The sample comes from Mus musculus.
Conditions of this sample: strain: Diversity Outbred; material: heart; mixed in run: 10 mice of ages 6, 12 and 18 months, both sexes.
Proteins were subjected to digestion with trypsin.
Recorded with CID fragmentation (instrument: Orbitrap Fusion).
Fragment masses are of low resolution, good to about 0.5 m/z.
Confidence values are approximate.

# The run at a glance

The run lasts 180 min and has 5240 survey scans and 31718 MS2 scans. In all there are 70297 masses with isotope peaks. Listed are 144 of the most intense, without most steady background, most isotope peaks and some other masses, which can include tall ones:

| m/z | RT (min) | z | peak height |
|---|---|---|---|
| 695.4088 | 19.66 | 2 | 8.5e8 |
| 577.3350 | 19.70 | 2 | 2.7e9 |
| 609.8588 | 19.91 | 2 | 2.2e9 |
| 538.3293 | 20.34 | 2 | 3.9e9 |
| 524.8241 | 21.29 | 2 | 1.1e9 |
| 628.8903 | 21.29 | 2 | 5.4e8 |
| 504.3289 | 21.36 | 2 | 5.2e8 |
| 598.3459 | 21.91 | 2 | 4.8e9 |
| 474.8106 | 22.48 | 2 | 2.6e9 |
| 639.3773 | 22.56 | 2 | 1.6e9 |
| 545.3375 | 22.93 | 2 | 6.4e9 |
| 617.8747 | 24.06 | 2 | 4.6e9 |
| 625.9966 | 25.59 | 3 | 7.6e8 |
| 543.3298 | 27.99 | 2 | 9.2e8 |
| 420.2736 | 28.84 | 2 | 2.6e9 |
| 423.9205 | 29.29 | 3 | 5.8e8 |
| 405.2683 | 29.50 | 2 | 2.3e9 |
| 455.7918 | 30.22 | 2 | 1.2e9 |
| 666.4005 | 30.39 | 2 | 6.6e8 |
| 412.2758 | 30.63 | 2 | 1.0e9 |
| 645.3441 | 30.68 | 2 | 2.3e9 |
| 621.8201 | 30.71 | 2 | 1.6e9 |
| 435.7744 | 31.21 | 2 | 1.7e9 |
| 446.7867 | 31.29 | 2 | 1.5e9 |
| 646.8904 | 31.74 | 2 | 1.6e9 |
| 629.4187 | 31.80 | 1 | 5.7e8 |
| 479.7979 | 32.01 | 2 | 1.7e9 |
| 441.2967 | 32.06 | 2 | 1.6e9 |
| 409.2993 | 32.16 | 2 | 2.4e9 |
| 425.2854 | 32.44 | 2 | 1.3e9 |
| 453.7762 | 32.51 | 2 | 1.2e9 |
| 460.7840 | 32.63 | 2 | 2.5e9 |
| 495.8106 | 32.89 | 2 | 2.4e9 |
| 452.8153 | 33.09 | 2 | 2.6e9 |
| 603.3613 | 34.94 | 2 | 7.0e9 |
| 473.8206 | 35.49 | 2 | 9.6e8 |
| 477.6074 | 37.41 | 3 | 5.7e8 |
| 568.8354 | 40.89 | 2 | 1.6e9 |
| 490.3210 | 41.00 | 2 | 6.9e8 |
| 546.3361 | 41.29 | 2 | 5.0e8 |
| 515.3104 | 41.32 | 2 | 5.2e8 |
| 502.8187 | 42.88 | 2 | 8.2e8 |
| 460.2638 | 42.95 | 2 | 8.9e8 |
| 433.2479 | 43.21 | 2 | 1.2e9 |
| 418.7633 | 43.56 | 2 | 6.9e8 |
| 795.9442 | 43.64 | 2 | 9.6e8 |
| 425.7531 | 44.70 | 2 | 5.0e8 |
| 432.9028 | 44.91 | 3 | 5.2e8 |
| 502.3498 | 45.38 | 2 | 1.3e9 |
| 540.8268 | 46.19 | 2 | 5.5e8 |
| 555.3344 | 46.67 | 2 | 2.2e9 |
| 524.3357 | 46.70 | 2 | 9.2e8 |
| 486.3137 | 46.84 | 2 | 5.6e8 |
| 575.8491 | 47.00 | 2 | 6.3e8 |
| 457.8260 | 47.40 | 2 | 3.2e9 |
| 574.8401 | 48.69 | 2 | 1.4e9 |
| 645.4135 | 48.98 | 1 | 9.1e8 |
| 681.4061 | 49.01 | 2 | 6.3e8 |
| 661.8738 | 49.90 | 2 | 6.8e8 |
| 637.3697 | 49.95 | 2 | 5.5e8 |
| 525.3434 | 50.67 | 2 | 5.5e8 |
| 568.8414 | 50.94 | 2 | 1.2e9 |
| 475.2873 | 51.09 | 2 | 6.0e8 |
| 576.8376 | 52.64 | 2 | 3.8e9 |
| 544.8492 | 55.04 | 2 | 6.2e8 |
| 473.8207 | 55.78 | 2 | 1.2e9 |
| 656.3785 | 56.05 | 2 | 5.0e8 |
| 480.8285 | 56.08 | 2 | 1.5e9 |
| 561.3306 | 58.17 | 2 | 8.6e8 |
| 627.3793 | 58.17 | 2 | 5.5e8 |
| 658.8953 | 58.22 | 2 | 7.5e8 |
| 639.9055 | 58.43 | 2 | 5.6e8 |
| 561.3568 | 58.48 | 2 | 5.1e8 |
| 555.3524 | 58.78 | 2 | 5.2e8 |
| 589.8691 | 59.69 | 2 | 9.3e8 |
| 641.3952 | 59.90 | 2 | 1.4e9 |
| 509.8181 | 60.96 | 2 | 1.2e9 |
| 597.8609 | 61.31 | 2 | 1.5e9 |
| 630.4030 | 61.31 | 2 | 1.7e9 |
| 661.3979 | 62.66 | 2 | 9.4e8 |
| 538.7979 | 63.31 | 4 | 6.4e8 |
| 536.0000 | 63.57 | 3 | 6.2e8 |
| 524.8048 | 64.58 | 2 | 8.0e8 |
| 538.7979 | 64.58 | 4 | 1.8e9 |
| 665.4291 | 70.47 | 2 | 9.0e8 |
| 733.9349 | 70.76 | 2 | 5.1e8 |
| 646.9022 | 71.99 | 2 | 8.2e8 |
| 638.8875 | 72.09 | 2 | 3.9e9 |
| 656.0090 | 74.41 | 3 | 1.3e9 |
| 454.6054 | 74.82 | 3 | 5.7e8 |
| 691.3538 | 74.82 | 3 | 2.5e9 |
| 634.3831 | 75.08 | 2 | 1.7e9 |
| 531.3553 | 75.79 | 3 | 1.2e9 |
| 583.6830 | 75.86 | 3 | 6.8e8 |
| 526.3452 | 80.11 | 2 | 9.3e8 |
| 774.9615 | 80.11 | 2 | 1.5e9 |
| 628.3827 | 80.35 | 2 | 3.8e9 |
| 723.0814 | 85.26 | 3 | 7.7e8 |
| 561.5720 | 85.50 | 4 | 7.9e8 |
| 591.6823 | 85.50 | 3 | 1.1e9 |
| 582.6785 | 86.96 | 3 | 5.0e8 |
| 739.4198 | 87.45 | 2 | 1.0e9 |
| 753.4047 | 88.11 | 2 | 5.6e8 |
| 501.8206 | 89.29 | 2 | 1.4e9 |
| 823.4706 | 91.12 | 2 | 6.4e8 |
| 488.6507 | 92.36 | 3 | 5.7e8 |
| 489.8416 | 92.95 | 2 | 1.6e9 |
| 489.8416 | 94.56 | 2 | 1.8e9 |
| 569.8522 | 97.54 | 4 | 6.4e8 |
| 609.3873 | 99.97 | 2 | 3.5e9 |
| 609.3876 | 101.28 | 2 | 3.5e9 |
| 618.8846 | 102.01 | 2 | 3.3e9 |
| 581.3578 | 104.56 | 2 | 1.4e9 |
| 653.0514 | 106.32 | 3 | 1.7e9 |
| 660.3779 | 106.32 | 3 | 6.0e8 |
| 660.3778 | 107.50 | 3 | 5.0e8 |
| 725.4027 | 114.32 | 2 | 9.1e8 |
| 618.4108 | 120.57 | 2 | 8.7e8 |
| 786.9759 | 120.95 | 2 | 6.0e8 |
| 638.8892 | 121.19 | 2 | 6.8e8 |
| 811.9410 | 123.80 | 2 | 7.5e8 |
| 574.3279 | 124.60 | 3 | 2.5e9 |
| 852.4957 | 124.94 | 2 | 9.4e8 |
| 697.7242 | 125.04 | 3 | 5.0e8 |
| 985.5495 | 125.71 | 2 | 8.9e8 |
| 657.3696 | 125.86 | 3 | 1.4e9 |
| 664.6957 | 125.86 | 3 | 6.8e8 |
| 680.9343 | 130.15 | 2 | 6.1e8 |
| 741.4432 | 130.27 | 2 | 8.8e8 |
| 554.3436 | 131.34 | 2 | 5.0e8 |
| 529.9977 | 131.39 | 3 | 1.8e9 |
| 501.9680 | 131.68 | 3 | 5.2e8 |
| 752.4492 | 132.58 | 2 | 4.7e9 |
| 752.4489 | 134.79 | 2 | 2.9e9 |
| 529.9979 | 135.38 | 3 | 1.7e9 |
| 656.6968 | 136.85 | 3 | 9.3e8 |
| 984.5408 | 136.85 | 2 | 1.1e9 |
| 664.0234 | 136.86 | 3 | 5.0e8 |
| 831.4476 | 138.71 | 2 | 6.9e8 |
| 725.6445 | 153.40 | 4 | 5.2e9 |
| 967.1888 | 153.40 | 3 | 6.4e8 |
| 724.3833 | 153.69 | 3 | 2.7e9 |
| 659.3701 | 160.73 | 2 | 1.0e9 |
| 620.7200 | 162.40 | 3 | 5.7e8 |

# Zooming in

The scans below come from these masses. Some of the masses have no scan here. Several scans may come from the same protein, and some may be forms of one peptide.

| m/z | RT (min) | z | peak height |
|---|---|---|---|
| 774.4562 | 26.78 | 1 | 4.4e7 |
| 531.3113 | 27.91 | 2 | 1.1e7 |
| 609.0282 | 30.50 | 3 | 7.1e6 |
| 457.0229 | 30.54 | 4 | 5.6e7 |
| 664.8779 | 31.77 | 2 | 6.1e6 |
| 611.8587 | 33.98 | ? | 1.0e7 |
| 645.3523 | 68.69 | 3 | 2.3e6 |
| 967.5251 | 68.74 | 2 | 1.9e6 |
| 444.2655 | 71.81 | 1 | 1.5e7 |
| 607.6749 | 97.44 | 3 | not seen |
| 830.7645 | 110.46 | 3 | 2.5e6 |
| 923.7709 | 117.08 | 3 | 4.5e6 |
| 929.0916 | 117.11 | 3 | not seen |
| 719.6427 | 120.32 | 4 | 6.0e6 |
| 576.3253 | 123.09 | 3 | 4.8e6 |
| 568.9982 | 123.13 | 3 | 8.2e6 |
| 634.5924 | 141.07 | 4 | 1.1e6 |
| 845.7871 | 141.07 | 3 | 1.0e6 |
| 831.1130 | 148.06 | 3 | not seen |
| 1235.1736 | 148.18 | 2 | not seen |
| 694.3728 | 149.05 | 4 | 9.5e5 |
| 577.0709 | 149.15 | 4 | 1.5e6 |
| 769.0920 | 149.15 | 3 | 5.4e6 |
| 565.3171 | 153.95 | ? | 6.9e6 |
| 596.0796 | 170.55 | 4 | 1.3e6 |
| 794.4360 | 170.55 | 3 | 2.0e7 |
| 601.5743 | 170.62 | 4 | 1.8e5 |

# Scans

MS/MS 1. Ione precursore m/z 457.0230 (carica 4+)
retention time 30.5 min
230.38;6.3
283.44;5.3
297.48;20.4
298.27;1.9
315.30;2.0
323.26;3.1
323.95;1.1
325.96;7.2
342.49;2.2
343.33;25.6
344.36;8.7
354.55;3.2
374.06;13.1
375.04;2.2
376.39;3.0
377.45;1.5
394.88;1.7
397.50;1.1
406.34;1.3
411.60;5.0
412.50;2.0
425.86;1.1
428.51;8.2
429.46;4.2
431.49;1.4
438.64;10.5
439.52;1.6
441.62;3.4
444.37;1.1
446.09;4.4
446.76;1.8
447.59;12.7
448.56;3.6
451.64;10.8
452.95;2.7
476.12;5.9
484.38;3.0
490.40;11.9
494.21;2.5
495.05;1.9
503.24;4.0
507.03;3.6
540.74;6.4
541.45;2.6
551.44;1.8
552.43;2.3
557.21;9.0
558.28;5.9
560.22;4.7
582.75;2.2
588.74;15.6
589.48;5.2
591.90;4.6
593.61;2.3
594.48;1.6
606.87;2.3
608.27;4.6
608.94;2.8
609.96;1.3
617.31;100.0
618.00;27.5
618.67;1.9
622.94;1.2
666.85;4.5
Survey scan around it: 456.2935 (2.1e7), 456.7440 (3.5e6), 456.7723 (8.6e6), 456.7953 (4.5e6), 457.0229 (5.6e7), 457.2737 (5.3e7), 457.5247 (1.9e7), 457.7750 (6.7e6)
What each peak is:
b3 2+ 297.48
b1 343.33
y1 376.39
y8 2+ 588.74
y9 2+ 617.31
Best match: (tmt)-LIHGGNEETLRK(tmt)
Probability: 98%
Alternatives: n/a

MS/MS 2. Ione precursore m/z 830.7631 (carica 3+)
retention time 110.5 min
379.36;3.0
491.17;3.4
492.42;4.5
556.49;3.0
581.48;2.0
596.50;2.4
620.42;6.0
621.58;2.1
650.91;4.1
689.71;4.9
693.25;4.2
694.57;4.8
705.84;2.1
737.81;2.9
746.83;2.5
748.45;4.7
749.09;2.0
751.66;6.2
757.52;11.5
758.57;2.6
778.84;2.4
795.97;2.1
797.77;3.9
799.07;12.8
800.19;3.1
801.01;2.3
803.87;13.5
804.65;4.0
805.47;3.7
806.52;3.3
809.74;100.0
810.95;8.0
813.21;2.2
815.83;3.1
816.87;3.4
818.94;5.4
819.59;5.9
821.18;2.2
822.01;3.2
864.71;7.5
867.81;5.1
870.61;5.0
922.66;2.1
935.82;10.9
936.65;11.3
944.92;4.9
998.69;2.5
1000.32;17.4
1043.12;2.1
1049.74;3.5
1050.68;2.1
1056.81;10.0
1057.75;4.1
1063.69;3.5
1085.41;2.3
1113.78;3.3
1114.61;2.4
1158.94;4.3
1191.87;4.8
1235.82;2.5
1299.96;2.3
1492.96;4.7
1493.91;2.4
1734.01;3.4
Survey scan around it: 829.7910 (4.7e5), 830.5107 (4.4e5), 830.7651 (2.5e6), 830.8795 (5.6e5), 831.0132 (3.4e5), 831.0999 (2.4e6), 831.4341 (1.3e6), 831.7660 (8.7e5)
What each peak is:
y3 379.36
y4 492.42
b3 581.48
b9 2+ 596.50
y5 620.42
y5 iso1 621.58
b10 2+ 689.71
b4 694.57
b5 751.66
y6 757.52
y6 iso1 758.57
b6 864.71
b13 2+ 867.81
b7 935.82
y8 998.69
b15 2+ 1000.32
y18 2+ 1049.74
b16 2+ 1056.81
b8 1063.69
b17 2+ 1085.41
y9 1113.78
y9 iso1 1114.61
b18 2+ 1158.94
b9 1191.87
b11 1492.96
b11 iso1 1493.91
b13 1734.01
Best match: (tmt)-YSTIGLAQQWDQLHQLGM(ox)R
Probability: 99%
Alternatives: n/a

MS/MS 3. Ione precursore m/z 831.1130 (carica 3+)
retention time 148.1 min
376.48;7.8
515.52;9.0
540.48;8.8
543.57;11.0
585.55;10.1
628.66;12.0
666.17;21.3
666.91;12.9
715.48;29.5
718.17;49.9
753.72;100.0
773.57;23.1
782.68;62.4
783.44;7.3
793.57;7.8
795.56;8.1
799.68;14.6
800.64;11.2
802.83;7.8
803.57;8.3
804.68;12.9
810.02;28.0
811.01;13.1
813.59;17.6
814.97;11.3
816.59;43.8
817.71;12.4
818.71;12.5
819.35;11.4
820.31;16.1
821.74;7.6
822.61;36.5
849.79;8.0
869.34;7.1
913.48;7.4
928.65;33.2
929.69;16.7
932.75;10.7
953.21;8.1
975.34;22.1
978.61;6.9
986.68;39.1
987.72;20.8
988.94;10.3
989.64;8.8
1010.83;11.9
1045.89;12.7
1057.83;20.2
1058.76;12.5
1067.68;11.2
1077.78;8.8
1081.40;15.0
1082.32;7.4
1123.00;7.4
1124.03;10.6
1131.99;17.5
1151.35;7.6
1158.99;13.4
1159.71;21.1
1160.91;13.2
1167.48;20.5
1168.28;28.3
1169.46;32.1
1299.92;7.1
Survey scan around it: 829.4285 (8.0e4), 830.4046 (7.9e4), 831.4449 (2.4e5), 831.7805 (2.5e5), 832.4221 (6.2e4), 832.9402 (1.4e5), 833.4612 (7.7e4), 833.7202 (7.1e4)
What each peak is:
b3 515.52
y5 543.57
b4 628.66
y14 2+ 718.17
b12 2+ 753.72
y15 2+ 782.68
b6-H2O 795.56
b6 813.59
y8 816.59
y8 iso1 817.71
b7 928.65
b7 iso1 929.69
y18 2+ 932.75
b17 2+ 975.34
y10 986.68
y10 iso1 987.72
b18 2+ 1010.83
y20 2+ 1045.89
y21 2+ 1081.40
b20 2+ 1124.03
Best match: (tmt)-TALINADELPTDVASGEALLAR plus a sodium ion in place of a proton (+21.982 Da), site not determined
Probability: 90%
Alternatives: n/a

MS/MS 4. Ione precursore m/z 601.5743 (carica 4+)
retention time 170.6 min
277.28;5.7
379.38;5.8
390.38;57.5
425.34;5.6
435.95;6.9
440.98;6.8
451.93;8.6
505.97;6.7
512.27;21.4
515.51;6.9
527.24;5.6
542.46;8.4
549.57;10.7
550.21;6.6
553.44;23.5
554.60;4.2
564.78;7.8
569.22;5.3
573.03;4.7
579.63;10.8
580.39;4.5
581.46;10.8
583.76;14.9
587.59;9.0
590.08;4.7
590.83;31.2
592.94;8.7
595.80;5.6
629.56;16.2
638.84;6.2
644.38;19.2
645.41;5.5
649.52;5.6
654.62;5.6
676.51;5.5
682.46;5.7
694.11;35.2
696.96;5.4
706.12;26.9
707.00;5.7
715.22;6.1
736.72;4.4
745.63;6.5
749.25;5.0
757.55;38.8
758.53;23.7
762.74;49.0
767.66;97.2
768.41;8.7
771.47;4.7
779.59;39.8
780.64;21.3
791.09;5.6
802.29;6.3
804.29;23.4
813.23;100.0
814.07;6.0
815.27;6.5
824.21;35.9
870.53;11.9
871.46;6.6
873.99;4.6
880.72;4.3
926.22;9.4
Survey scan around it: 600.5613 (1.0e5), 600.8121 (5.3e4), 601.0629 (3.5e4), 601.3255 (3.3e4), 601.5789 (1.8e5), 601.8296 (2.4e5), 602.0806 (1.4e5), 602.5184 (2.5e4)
What each peak is:
y7 2+ 390.38
y3 425.34
y13 3+ 512.27
b3 515.51
y5 553.44
y5 iso1 554.60
y15 3+ 587.59
y11 2+ 629.56
b4 644.38
b4 iso1 645.41
y6 682.46
y12 2+ 694.11
b10 2+ 706.12
b5 757.55
b5 iso1 758.53
b11 2+ 762.74
y13 2+ 767.66
y7 779.59
y7 iso1 780.64
b12-H2O 2+ 804.29
b12 2+ 813.23
y14 2+ 824.21
b6 870.53
b6 iso1 871.46
b14 2+ 926.22
Best match: (tmt)-VADELLFEELLTPEGAHIR and a sodium ion in place of a proton (+21.982 Da), position not fixed by the fragments
Probability: 90%
Alternatives: n/a

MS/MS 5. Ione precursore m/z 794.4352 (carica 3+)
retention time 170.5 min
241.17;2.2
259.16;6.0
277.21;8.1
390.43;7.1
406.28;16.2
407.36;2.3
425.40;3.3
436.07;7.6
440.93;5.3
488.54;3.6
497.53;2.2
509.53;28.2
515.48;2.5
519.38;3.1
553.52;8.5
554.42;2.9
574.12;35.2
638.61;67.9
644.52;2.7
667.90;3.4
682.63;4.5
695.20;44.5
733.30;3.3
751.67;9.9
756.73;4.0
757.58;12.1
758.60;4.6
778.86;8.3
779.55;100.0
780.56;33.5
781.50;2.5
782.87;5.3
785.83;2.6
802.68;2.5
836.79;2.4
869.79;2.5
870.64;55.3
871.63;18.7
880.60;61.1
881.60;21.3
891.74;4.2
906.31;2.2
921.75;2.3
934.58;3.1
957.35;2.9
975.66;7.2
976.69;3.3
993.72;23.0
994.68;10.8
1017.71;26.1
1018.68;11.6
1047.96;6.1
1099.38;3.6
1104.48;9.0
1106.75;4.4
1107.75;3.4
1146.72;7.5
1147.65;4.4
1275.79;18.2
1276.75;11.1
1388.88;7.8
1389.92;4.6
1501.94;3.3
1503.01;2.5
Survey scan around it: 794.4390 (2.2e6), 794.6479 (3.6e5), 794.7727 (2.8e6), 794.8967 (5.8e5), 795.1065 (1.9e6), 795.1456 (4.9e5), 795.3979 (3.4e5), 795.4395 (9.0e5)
Relative to scan 4, this peptide measures about 21.98 Da lighter. Shared peaks include that scan's b3, b4, b5, b6, y3, y5, y7 and y7 2+. Shifted by that mass, divided by the ion's charge: scan 4's b10 2+ to 695.20, b11 2+ to 751.67, y13 2+ to 756.73.
What each peak is:
y5 2+ 277.21
y7 2+ 390.43
y3 425.40
y8 2+ 440.93
b7 2+ 509.53
b3 515.48
y5 553.52
y5 iso1 554.42
b8 2+ or y15-H2O 3+ 574.12
b9 2+ 638.61
b4 644.52
b10 2+ 695.20
b11 2+ 751.67
y13 2+ 756.73
b5 757.58
b5 iso1 758.60
y7 779.55
y7 iso1 780.56
y15 2+ 869.79
b6 870.64
b6 iso1 871.63
y8 880.60
y8 iso1 881.60
y9-H2O 975.66
y9-H2O iso1 976.69
y9 993.72
y9 iso1 994.68
b7 1017.71
b7 iso1 1018.68
b18 2+ 1104.48
y10 1106.75
y10 iso1 1107.75
b8 1146.72
b8 iso1 1147.65
b9 1275.79
b9 iso1 1276.75
b10 1388.88
b10 iso1 1389.92
b11 1501.94
b11 iso1 1503.01
Best match: (tmt)-VADELLFEELLTPEGAHIR
Probability: 99%
Alternatives: n/a

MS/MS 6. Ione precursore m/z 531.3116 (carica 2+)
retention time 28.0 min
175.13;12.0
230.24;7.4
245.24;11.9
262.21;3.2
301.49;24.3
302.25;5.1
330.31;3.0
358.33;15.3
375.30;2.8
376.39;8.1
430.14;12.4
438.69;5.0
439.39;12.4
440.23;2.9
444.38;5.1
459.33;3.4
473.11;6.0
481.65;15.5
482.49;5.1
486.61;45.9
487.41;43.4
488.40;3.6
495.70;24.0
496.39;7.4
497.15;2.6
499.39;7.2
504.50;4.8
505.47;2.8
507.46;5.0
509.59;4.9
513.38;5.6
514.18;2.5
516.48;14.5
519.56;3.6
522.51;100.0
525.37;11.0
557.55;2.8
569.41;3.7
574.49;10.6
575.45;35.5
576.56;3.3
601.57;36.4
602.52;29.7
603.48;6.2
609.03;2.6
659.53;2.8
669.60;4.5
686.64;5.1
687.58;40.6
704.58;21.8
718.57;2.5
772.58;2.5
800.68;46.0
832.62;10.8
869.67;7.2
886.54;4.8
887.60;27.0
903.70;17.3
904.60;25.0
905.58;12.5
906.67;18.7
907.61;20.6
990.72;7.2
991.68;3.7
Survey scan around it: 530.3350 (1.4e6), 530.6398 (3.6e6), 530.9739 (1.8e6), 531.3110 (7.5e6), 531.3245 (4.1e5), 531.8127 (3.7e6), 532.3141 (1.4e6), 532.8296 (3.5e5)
What each peak is:
y1 175.13
y2 262.21
a1 330.31
b1 358.33
y3 375.30
a2 459.33
prec-H2O 2+ 522.51
b3 574.49
y5 575.45
y5 iso1 576.56
a4 659.53
b4-H2O 669.60
y6-H2O 686.64
b4 687.58
y6 704.58
a5 772.58
b5 800.68
b6-H2O 869.67
b6 887.60
Best match: (tmt)-QESLLSR
Probability: 98%
Alternatives: n/a

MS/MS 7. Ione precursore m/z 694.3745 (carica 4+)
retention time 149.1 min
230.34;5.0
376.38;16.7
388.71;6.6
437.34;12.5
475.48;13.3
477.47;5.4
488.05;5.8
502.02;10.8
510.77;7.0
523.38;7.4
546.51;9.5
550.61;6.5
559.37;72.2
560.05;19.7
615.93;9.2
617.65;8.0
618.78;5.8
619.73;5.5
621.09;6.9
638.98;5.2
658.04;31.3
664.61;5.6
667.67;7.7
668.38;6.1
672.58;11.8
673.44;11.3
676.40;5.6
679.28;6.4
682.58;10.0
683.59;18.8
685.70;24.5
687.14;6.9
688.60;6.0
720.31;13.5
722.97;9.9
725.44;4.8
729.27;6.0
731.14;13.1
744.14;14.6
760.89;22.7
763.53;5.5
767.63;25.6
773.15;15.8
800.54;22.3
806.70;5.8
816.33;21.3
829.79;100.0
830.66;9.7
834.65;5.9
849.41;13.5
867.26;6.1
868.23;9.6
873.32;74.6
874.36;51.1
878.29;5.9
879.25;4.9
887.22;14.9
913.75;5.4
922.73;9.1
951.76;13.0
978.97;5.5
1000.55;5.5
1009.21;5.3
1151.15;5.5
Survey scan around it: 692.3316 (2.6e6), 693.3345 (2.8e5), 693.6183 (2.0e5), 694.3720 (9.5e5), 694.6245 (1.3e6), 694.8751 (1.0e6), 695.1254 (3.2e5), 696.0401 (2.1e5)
What each peak is:
y1 376.38
b5 2+ 437.34
y2 475.48
b6 2+ 502.02
y3 546.51
b7 2+ 559.37
b8 2+ 615.93
y4 617.65
y5 688.60
y12 2+ 773.15
y19 3+ 816.33
y13 2+ 829.79
b5 873.32
b5 iso1 874.36
y14 2+ 887.22
y15 2+ 951.76
y16 2+ 1009.21
Best match: (tmt)-VWSRDEDITEYQSILAAAVK(tmt) + a sodium ion in place of a proton (+21.982 Da) (site open)
Probability: 90%
Alternatives: n/a

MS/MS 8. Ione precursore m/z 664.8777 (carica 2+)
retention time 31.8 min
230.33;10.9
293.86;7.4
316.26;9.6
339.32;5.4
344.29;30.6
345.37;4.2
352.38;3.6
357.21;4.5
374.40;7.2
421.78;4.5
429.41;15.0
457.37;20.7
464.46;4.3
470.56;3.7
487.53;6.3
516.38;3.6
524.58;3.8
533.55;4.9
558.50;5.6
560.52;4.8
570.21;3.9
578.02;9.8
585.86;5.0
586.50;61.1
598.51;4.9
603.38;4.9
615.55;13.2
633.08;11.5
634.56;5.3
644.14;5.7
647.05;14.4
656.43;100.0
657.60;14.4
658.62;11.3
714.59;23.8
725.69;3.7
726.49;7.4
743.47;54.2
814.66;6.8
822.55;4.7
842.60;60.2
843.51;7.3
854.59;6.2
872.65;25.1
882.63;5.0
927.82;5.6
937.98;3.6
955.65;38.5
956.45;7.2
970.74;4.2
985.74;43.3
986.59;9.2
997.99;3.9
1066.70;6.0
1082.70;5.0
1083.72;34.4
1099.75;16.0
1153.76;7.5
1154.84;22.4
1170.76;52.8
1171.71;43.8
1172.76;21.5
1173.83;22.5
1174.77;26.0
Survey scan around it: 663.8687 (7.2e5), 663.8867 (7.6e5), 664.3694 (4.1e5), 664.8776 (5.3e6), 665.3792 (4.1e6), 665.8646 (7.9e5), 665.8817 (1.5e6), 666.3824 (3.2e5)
What each peak is:
a1 316.26
b1 344.29
y3 374.40
a2 429.41
b2 457.37
y4-NH3 470.56
y4 487.53
a3 558.50
b3 586.50
y5-NH3 598.51
y5 615.55
b4 714.59
y6-NH3 726.49
y6 743.47
a5 814.66
b5 842.60
b5 iso1 843.51
y7-H2O 854.59
y7 872.65
b6 955.65
y8 985.74
y8 iso1 986.59
b7-NH3 1066.70
b7 1083.72
b8 1154.84
Best match: (tmt)-NLEQQIQAR
Probability: 99%
Alternatives: n/a

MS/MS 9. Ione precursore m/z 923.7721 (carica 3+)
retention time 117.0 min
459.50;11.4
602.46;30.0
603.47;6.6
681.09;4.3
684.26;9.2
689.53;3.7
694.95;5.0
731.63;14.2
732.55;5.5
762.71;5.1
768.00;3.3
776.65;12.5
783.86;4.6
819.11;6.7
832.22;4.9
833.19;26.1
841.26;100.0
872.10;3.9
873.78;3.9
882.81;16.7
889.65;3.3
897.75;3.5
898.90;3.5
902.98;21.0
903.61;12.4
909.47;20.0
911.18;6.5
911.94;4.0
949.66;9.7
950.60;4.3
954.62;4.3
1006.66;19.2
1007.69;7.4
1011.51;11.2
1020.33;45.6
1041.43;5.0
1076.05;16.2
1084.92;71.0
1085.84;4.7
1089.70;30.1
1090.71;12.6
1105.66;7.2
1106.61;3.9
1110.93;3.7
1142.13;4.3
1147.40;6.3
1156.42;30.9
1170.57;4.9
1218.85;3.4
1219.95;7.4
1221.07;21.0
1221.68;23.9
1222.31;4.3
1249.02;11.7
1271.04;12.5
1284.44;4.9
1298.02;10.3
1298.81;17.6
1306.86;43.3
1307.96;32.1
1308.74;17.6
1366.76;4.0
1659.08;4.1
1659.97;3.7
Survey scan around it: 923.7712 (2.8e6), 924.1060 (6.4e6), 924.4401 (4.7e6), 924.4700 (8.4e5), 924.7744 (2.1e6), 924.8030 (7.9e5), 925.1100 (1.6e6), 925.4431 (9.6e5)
What each peak is: no ion series assigned
Best match: no confident match

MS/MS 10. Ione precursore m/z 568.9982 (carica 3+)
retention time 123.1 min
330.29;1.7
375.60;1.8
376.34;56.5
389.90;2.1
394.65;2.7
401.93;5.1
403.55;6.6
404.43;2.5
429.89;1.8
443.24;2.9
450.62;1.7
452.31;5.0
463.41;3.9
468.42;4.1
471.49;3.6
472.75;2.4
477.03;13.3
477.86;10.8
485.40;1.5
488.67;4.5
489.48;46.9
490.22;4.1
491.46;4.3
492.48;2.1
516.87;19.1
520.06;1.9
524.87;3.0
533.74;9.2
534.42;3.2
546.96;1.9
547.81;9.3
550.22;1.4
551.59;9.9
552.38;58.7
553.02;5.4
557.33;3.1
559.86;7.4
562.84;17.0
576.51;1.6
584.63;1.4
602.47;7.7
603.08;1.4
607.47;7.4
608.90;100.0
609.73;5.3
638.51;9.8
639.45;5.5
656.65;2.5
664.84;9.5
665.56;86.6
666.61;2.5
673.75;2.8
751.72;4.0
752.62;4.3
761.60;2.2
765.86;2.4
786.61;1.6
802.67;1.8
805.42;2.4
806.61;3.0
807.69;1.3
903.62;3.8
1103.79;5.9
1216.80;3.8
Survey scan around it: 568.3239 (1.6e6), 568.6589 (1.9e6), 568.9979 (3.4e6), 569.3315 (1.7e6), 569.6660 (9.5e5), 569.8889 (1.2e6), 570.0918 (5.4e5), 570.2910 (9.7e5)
What each peak is:
y1 376.34
y5 2+ 401.93
b7 2+ 452.31
y2 489.48
b8 2+ 516.87
b9 2+ or y8 2+ 552.38
b10 2+ or y9 2+ 608.90
b11 2+ 665.56
y4 673.75
b7 903.62
Best match: (tmt)-GDSLDSVEALIK(tmt)
Probability: 50%
Alternatives: (tmt)-GDSLDSVEALLK(tmt) [50%]

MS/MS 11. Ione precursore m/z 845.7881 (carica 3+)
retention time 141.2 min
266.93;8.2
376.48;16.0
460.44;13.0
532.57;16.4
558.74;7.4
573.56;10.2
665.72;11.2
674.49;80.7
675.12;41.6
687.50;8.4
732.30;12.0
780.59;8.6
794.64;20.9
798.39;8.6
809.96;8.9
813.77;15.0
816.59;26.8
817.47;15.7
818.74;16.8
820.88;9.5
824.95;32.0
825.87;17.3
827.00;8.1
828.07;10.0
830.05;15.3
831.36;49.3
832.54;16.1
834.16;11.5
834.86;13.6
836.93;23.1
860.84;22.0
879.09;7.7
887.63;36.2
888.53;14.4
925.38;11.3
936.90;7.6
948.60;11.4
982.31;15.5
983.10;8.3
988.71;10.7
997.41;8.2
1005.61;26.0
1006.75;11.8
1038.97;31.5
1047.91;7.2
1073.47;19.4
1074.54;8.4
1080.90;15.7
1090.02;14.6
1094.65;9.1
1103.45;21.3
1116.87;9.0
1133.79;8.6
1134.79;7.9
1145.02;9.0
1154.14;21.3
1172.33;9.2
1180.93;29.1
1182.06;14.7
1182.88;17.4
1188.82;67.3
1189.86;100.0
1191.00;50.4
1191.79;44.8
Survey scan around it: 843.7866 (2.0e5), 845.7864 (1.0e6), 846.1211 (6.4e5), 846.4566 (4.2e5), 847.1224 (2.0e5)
What each peak is:
y2 2+ 266.93
y1 376.48
b2 460.44
y2 532.57
y8-H2O 2+ 558.74
b3 573.56
y10 2+ 674.49
b4 687.50
y11 2+ 732.30
b12 2+ 794.64
b5 816.59
b5 iso1 817.47
y12 2+ 824.95
y13 2+ 860.84
b6 887.63
b6 iso1 888.53
y14 2+ 925.38
y6 948.60
y15 2+ 982.31
y7-NH3 988.71
y7 1005.61
y7 iso1 1006.75
y16 2+ 1038.97
b17 2+ 1080.90
y17 2+ 1103.45
y8 1133.79
b8 1188.82
Best match: (tmt)-TELNEAWDTLQGLTSDRK(tmt)
Probability: 99%
Alternatives: n/a

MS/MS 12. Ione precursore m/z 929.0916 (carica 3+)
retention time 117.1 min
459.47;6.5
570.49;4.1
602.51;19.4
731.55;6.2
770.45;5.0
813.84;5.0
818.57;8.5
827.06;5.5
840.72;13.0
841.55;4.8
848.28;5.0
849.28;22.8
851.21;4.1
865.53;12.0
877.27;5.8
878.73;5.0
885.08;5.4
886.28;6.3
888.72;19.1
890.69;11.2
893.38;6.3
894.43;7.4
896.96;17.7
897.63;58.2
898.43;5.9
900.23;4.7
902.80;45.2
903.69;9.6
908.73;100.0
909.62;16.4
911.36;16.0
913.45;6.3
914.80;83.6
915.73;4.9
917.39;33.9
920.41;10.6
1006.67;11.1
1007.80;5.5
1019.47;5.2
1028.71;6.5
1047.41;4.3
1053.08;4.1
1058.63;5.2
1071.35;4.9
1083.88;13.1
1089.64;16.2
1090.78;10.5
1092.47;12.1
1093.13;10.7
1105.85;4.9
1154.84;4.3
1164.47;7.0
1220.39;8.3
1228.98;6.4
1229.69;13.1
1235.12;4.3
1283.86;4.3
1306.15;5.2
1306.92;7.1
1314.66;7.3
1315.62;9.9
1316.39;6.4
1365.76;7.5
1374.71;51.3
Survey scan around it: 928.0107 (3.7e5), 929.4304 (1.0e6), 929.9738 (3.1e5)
What each peak is: no ion series assigned
Best match: no reliable match

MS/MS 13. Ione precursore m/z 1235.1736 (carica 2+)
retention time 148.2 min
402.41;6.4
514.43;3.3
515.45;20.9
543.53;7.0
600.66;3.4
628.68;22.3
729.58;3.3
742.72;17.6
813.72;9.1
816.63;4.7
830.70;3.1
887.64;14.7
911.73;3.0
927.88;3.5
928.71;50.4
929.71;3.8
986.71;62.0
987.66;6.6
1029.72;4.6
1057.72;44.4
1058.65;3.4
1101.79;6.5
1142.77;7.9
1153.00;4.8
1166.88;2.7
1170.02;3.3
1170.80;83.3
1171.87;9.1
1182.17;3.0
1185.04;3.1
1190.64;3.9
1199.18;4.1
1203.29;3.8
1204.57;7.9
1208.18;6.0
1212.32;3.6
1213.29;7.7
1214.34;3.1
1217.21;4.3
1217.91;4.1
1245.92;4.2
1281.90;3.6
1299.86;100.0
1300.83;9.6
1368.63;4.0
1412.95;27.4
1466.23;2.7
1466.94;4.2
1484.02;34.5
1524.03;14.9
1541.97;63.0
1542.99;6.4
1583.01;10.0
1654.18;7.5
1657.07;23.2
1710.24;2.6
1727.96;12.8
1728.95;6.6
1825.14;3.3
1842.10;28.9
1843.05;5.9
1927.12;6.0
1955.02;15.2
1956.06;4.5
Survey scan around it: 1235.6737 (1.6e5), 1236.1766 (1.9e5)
Relative to scan 3, the neutral mass is about 21.98 Da lighter. Recurring here: scan 3's b3, b4, b6, b7, y5, y8 and y10.
What each peak is:
b2 402.41
b3 515.45
y5 543.53
a4 600.66
b4 628.68
y7 729.58
b5 742.72
b6 813.72
y8 816.63
y9 887.64
b7-NH3 911.73
b7 928.71
b7 iso1 929.71
y10 986.71
y10 iso1 987.66
a8 1029.72
b8 1057.72
b8 iso1 1058.65
y11 1101.79
a9 1142.77
b9 1170.80
b9 iso1 1171.87
y13-H2O 1281.90
y13 1299.86
y13 iso1 1300.83
y14 1412.95
b12-NH3 1466.94
b12 1484.02
y15-H2O 1524.03
y15 1541.97
y15 iso1 1542.99
b13 1583.01
b14 1654.18
y16 1657.07
y17 1727.96
y17 iso1 1728.95
y18-NH3 1825.14
y18 1842.10
y18 iso1 1843.05
b17 1927.12
y19 1955.02
y19 iso1 1956.06
Best match: (tmt)-TALINADELPTDVASGEALLAR
Probability: 99%
Alternatives: n/a

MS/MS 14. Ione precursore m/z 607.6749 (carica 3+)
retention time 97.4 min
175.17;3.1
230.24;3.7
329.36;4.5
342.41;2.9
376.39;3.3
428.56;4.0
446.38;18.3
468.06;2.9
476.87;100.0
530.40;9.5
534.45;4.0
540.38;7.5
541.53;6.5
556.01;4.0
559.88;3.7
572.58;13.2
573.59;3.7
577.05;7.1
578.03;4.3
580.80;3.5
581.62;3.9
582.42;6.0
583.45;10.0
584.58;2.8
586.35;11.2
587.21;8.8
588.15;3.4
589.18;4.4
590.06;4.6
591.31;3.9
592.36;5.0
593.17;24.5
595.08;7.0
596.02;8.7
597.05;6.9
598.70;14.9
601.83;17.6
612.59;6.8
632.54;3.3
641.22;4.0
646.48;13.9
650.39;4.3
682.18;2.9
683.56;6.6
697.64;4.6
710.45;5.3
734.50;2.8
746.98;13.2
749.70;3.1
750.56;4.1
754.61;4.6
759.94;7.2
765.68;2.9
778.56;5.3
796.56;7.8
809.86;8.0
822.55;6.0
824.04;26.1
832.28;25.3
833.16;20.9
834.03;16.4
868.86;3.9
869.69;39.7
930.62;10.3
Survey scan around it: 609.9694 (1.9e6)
What each peak is:
y1 175.17
b1 329.36
y9 2+ 476.87
y5 530.40
y10 2+ 534.45
prec-H2O 3+ 601.83
b11 2+ 646.48
b5 683.56
y15 2+ 746.98
b6 754.61
b15 2+ 824.04
b7 869.69
Best match: (tmt)-VVLAAADLGTEAGVQR plus a sodium ion in place of a proton (+21.982 Da), site not determined
Probability: 90%
Alternatives: n/a

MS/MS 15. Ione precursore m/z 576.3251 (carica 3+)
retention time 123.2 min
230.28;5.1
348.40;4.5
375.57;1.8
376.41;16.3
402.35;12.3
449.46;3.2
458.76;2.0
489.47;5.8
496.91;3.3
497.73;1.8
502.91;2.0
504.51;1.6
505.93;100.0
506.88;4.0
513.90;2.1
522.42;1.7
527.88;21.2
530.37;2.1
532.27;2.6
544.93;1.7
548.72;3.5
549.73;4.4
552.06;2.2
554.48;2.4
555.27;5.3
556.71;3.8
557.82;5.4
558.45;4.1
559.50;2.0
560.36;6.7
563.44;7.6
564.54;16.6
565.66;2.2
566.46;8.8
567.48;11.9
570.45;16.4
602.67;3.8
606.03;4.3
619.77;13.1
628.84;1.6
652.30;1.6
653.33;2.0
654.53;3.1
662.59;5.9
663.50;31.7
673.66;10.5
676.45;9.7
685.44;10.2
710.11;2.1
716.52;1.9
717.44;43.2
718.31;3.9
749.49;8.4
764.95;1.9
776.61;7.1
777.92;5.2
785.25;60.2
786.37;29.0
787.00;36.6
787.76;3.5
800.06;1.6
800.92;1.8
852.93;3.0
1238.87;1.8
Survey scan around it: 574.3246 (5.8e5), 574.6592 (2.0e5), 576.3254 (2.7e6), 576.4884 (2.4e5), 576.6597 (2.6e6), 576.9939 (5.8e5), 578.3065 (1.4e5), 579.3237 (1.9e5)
What each peak is:
y1 376.41
b2 402.35
y7-H2O 2+ 496.91
y7 2+ 505.93
b8 2+ 527.88
prec-H2O 3+ 570.45
y3 602.67
b10 2+ or y9 2+ 619.77
y10-H2O 2+ 654.53
y10 2+ 663.50
y4 673.66
b11 2+ 676.45
b5 717.44
b5 iso1 718.31
Best match: (tmt)-GDSLDSVEALIK(tmt), carrying a sodium ion in place of a proton (+21.982 Da) at an undetermined site
Probability: 45%
Alternatives: (tmt)-GDSLDSVEALLK(tmt) and a sodium ion in place of a proton (+21.982 Da), position not fixed by the fragments [45%]

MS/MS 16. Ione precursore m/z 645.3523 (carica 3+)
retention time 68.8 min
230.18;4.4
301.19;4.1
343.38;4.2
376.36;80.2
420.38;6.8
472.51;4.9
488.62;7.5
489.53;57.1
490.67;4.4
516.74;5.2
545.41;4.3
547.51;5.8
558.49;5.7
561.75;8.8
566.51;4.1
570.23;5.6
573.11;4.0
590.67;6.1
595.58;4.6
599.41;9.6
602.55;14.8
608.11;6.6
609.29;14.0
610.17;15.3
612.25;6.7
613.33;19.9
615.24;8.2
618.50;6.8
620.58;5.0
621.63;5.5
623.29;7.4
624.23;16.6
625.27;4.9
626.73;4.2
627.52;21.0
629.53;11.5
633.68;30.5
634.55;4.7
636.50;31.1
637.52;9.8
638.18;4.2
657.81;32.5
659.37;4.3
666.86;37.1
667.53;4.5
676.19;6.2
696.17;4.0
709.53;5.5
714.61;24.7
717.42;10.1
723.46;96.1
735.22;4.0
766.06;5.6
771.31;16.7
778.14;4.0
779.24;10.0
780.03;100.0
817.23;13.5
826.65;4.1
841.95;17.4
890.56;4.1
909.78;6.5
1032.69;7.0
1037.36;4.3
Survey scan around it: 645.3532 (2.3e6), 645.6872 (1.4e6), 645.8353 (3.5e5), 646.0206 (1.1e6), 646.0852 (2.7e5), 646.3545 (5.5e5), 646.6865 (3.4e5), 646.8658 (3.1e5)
What each peak is:
y1 376.36
y2 489.53
y2 iso1 490.67
b8 2+ 545.41
b3 558.49
y3 602.55
b9 2+ 609.29
a4 629.53
b10-H2O 2+ 657.81
b10 2+ 666.86
b11-H2O 2+ 714.61
y4 717.42
b11 2+ 723.46
b12 2+ 780.03
b7 1032.69
Best match: (tmt)-VNDVC(cam)TNGQDLIK(tmt)
Probability: 99%
Alternatives: n/a

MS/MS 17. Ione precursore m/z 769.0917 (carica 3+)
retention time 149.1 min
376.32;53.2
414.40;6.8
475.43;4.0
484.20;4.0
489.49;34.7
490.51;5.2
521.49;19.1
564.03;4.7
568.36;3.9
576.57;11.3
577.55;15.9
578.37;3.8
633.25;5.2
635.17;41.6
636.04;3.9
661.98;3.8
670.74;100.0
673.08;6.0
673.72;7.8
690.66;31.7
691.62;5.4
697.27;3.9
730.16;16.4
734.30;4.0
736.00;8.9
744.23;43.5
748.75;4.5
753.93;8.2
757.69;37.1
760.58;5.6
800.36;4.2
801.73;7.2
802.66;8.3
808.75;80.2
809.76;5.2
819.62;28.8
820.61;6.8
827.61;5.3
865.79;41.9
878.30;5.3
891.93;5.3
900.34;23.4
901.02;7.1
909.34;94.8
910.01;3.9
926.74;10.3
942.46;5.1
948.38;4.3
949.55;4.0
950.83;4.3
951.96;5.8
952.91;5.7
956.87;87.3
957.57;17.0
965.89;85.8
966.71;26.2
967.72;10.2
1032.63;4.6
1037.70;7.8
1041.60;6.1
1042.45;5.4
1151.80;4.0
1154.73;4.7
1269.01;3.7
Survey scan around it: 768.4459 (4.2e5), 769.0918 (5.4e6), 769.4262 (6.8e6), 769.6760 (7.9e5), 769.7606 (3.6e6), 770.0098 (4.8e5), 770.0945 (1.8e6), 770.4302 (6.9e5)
What each peak is:
y1 376.32
b5 2+ 414.40
y2 489.49
y2 iso1 490.51
b7 2+ 521.49
y3 576.57
y9 2+ 633.25
b9 2+ 635.17
b10 2+ 670.74
y4 or y10 2+ 690.66
b11 2+ 744.23
y5-NH3 802.66
b12 2+ 808.75
y5 819.62
y5 iso1 820.61
b5 827.61
b13 2+ 865.79
b14-H2O 2+ 900.34
b14 2+ 909.34
b6 926.74
b15-H2O 2+ 956.87
b15 2+ 965.89
y6 966.71
y6 iso1 967.72
y7 1037.70
y8 1151.80
b8 1154.73
Best match: (tmt)-HEAFLVDLNAFENSIK(tmt)
Probability: 99%
Alternatives: n/a

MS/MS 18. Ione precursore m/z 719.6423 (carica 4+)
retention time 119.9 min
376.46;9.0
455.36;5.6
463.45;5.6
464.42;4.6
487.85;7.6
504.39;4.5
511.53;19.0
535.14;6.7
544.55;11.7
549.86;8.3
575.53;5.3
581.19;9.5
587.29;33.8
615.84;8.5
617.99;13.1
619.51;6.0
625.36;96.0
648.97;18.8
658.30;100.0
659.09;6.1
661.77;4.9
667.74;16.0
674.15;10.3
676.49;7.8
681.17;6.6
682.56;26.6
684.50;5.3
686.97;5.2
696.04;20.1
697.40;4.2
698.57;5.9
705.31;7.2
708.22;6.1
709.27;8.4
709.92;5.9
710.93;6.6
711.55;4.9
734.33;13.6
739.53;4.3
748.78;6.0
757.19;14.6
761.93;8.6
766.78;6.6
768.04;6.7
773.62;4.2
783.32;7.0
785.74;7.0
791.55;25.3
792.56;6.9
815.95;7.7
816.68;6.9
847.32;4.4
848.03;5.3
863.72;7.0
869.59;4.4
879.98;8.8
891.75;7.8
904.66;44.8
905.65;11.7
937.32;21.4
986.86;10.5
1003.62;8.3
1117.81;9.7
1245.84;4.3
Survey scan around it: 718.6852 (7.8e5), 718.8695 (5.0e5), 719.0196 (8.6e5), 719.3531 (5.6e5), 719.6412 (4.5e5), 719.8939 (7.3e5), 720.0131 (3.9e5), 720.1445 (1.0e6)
What each peak is:
y4 504.39
b12 3+ 511.53
b13 3+ 544.55
y5 575.53
b14 3+ 587.29
b9 2+ 617.99
b15 3+ 625.36
b16 3+ 658.30
y6 676.49
b17 3+ 696.04
b18 3+ 734.33
y14 2+ 757.19
b12 2+ 766.78
y7 791.55
y7 iso1 792.56
b14 2+ 879.98
y8 904.66
y8 iso1 905.65
b15 2+ 937.32
b16 2+ 986.86
y9 1003.62
y10 1117.81
Best match: (tmt)-RLEGELVAHEPAVQNVLDTAESLR
Probability: 99%
Alternatives: n/a

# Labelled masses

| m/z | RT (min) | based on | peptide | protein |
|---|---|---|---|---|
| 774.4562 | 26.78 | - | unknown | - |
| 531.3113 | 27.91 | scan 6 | (tmt)-QESLLSR | Spta1 |
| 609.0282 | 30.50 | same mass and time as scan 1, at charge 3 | (tmt)-LIHGGNEETLRK(tmt) | Cpt2 |
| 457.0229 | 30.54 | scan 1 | (tmt)-LIHGGNEETLRK(tmt) | Cpt2 |
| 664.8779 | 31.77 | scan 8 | (tmt)-NLEQQIQAR | Sptan1 |
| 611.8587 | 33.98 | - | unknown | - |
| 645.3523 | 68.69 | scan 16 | (tmt)-VNDVC(cam)TNGQDLIK(tmt) | Sptan1 |
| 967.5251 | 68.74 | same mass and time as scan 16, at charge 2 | (tmt)-VNDVC(cam)TNGQDLIK(tmt) | Sptan1 |
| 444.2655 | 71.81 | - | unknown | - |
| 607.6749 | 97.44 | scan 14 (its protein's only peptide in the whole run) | (tmt)-VVLAAADLGTEAGVQR, carrying a sodium ion in place of a proton (+21.982 Da) at an undetermined site | Spr (rests on one peptide) |
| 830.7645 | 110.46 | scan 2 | (tmt)-YSTIGLAQQWDQLHQLGM(ox)R | Spta1 |
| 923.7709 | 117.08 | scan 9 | unknown | - |
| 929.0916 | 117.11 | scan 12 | unknown | - |
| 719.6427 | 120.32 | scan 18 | (tmt)-RLEGELVAHEPAVQNVLDTAESLR | Spta1 |
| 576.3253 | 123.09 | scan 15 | (tmt)-GDSLDSVEALIK(tmt) plus a sodium ion in place of a proton (+21.982 Da), site not determined (I or L uncertain) | Sptan1 |
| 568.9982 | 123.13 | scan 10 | (tmt)-GDSLDSVEALIK(tmt) (I or L uncertain) | Sptan1 |
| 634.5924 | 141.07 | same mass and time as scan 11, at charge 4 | (tmt)-TELNEAWDTLQGLTSDRK(tmt) | Spta1 |
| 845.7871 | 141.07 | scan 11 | (tmt)-TELNEAWDTLQGLTSDRK(tmt) | Spta1 |
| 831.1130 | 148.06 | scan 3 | (tmt)-TALINADELPTDVASGEALLAR, carrying a sodium ion in place of a proton (+21.982 Da) at an undetermined site | Spta1 |
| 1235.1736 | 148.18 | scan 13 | (tmt)-TALINADELPTDVASGEALLAR | Spta1 |
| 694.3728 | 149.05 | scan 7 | (tmt)-VWSRDEDITEYQSILAAAVK(tmt) + a sodium ion in place of a proton (+21.982 Da) (site open) | Gstk1 |
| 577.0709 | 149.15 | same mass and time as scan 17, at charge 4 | (tmt)-HEAFLVDLNAFENSIK(tmt) | Spta1 |
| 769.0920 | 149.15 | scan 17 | (tmt)-HEAFLVDLNAFENSIK(tmt) | Spta1 |
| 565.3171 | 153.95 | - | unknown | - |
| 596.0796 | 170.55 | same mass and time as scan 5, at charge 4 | (tmt)-VADELLFEELLTPEGAHIR | Spta1 |
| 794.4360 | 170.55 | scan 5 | (tmt)-VADELLFEELLTPEGAHIR | Spta1 |
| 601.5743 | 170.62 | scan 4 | (tmt)-VADELLFEELLTPEGAHIR with a sodium ion in place of a proton (+21.982 Da) (unlocalised) | Spta1 |

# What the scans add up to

- Scans 2, 3, 4, 5, 6, 11, 13, 17 and 18: 7 peptides of Spectrin alpha chain, erythrocytic 1 (Spta1, P08032). These scans cover residues 388-409, 766-772, 939-954, 1138-1156, 1263-1280, 1755-1778 and 2229-2247 of its 2415 residues.
- Scans 8, 10, 15 and 16: 3 peptides of Spectrin alpha chain, non-erythrocytic 1 (Sptan1, P16546). These scans cover residues 496-507, 1926-1938 and 2307-2315 of its 2472 residues.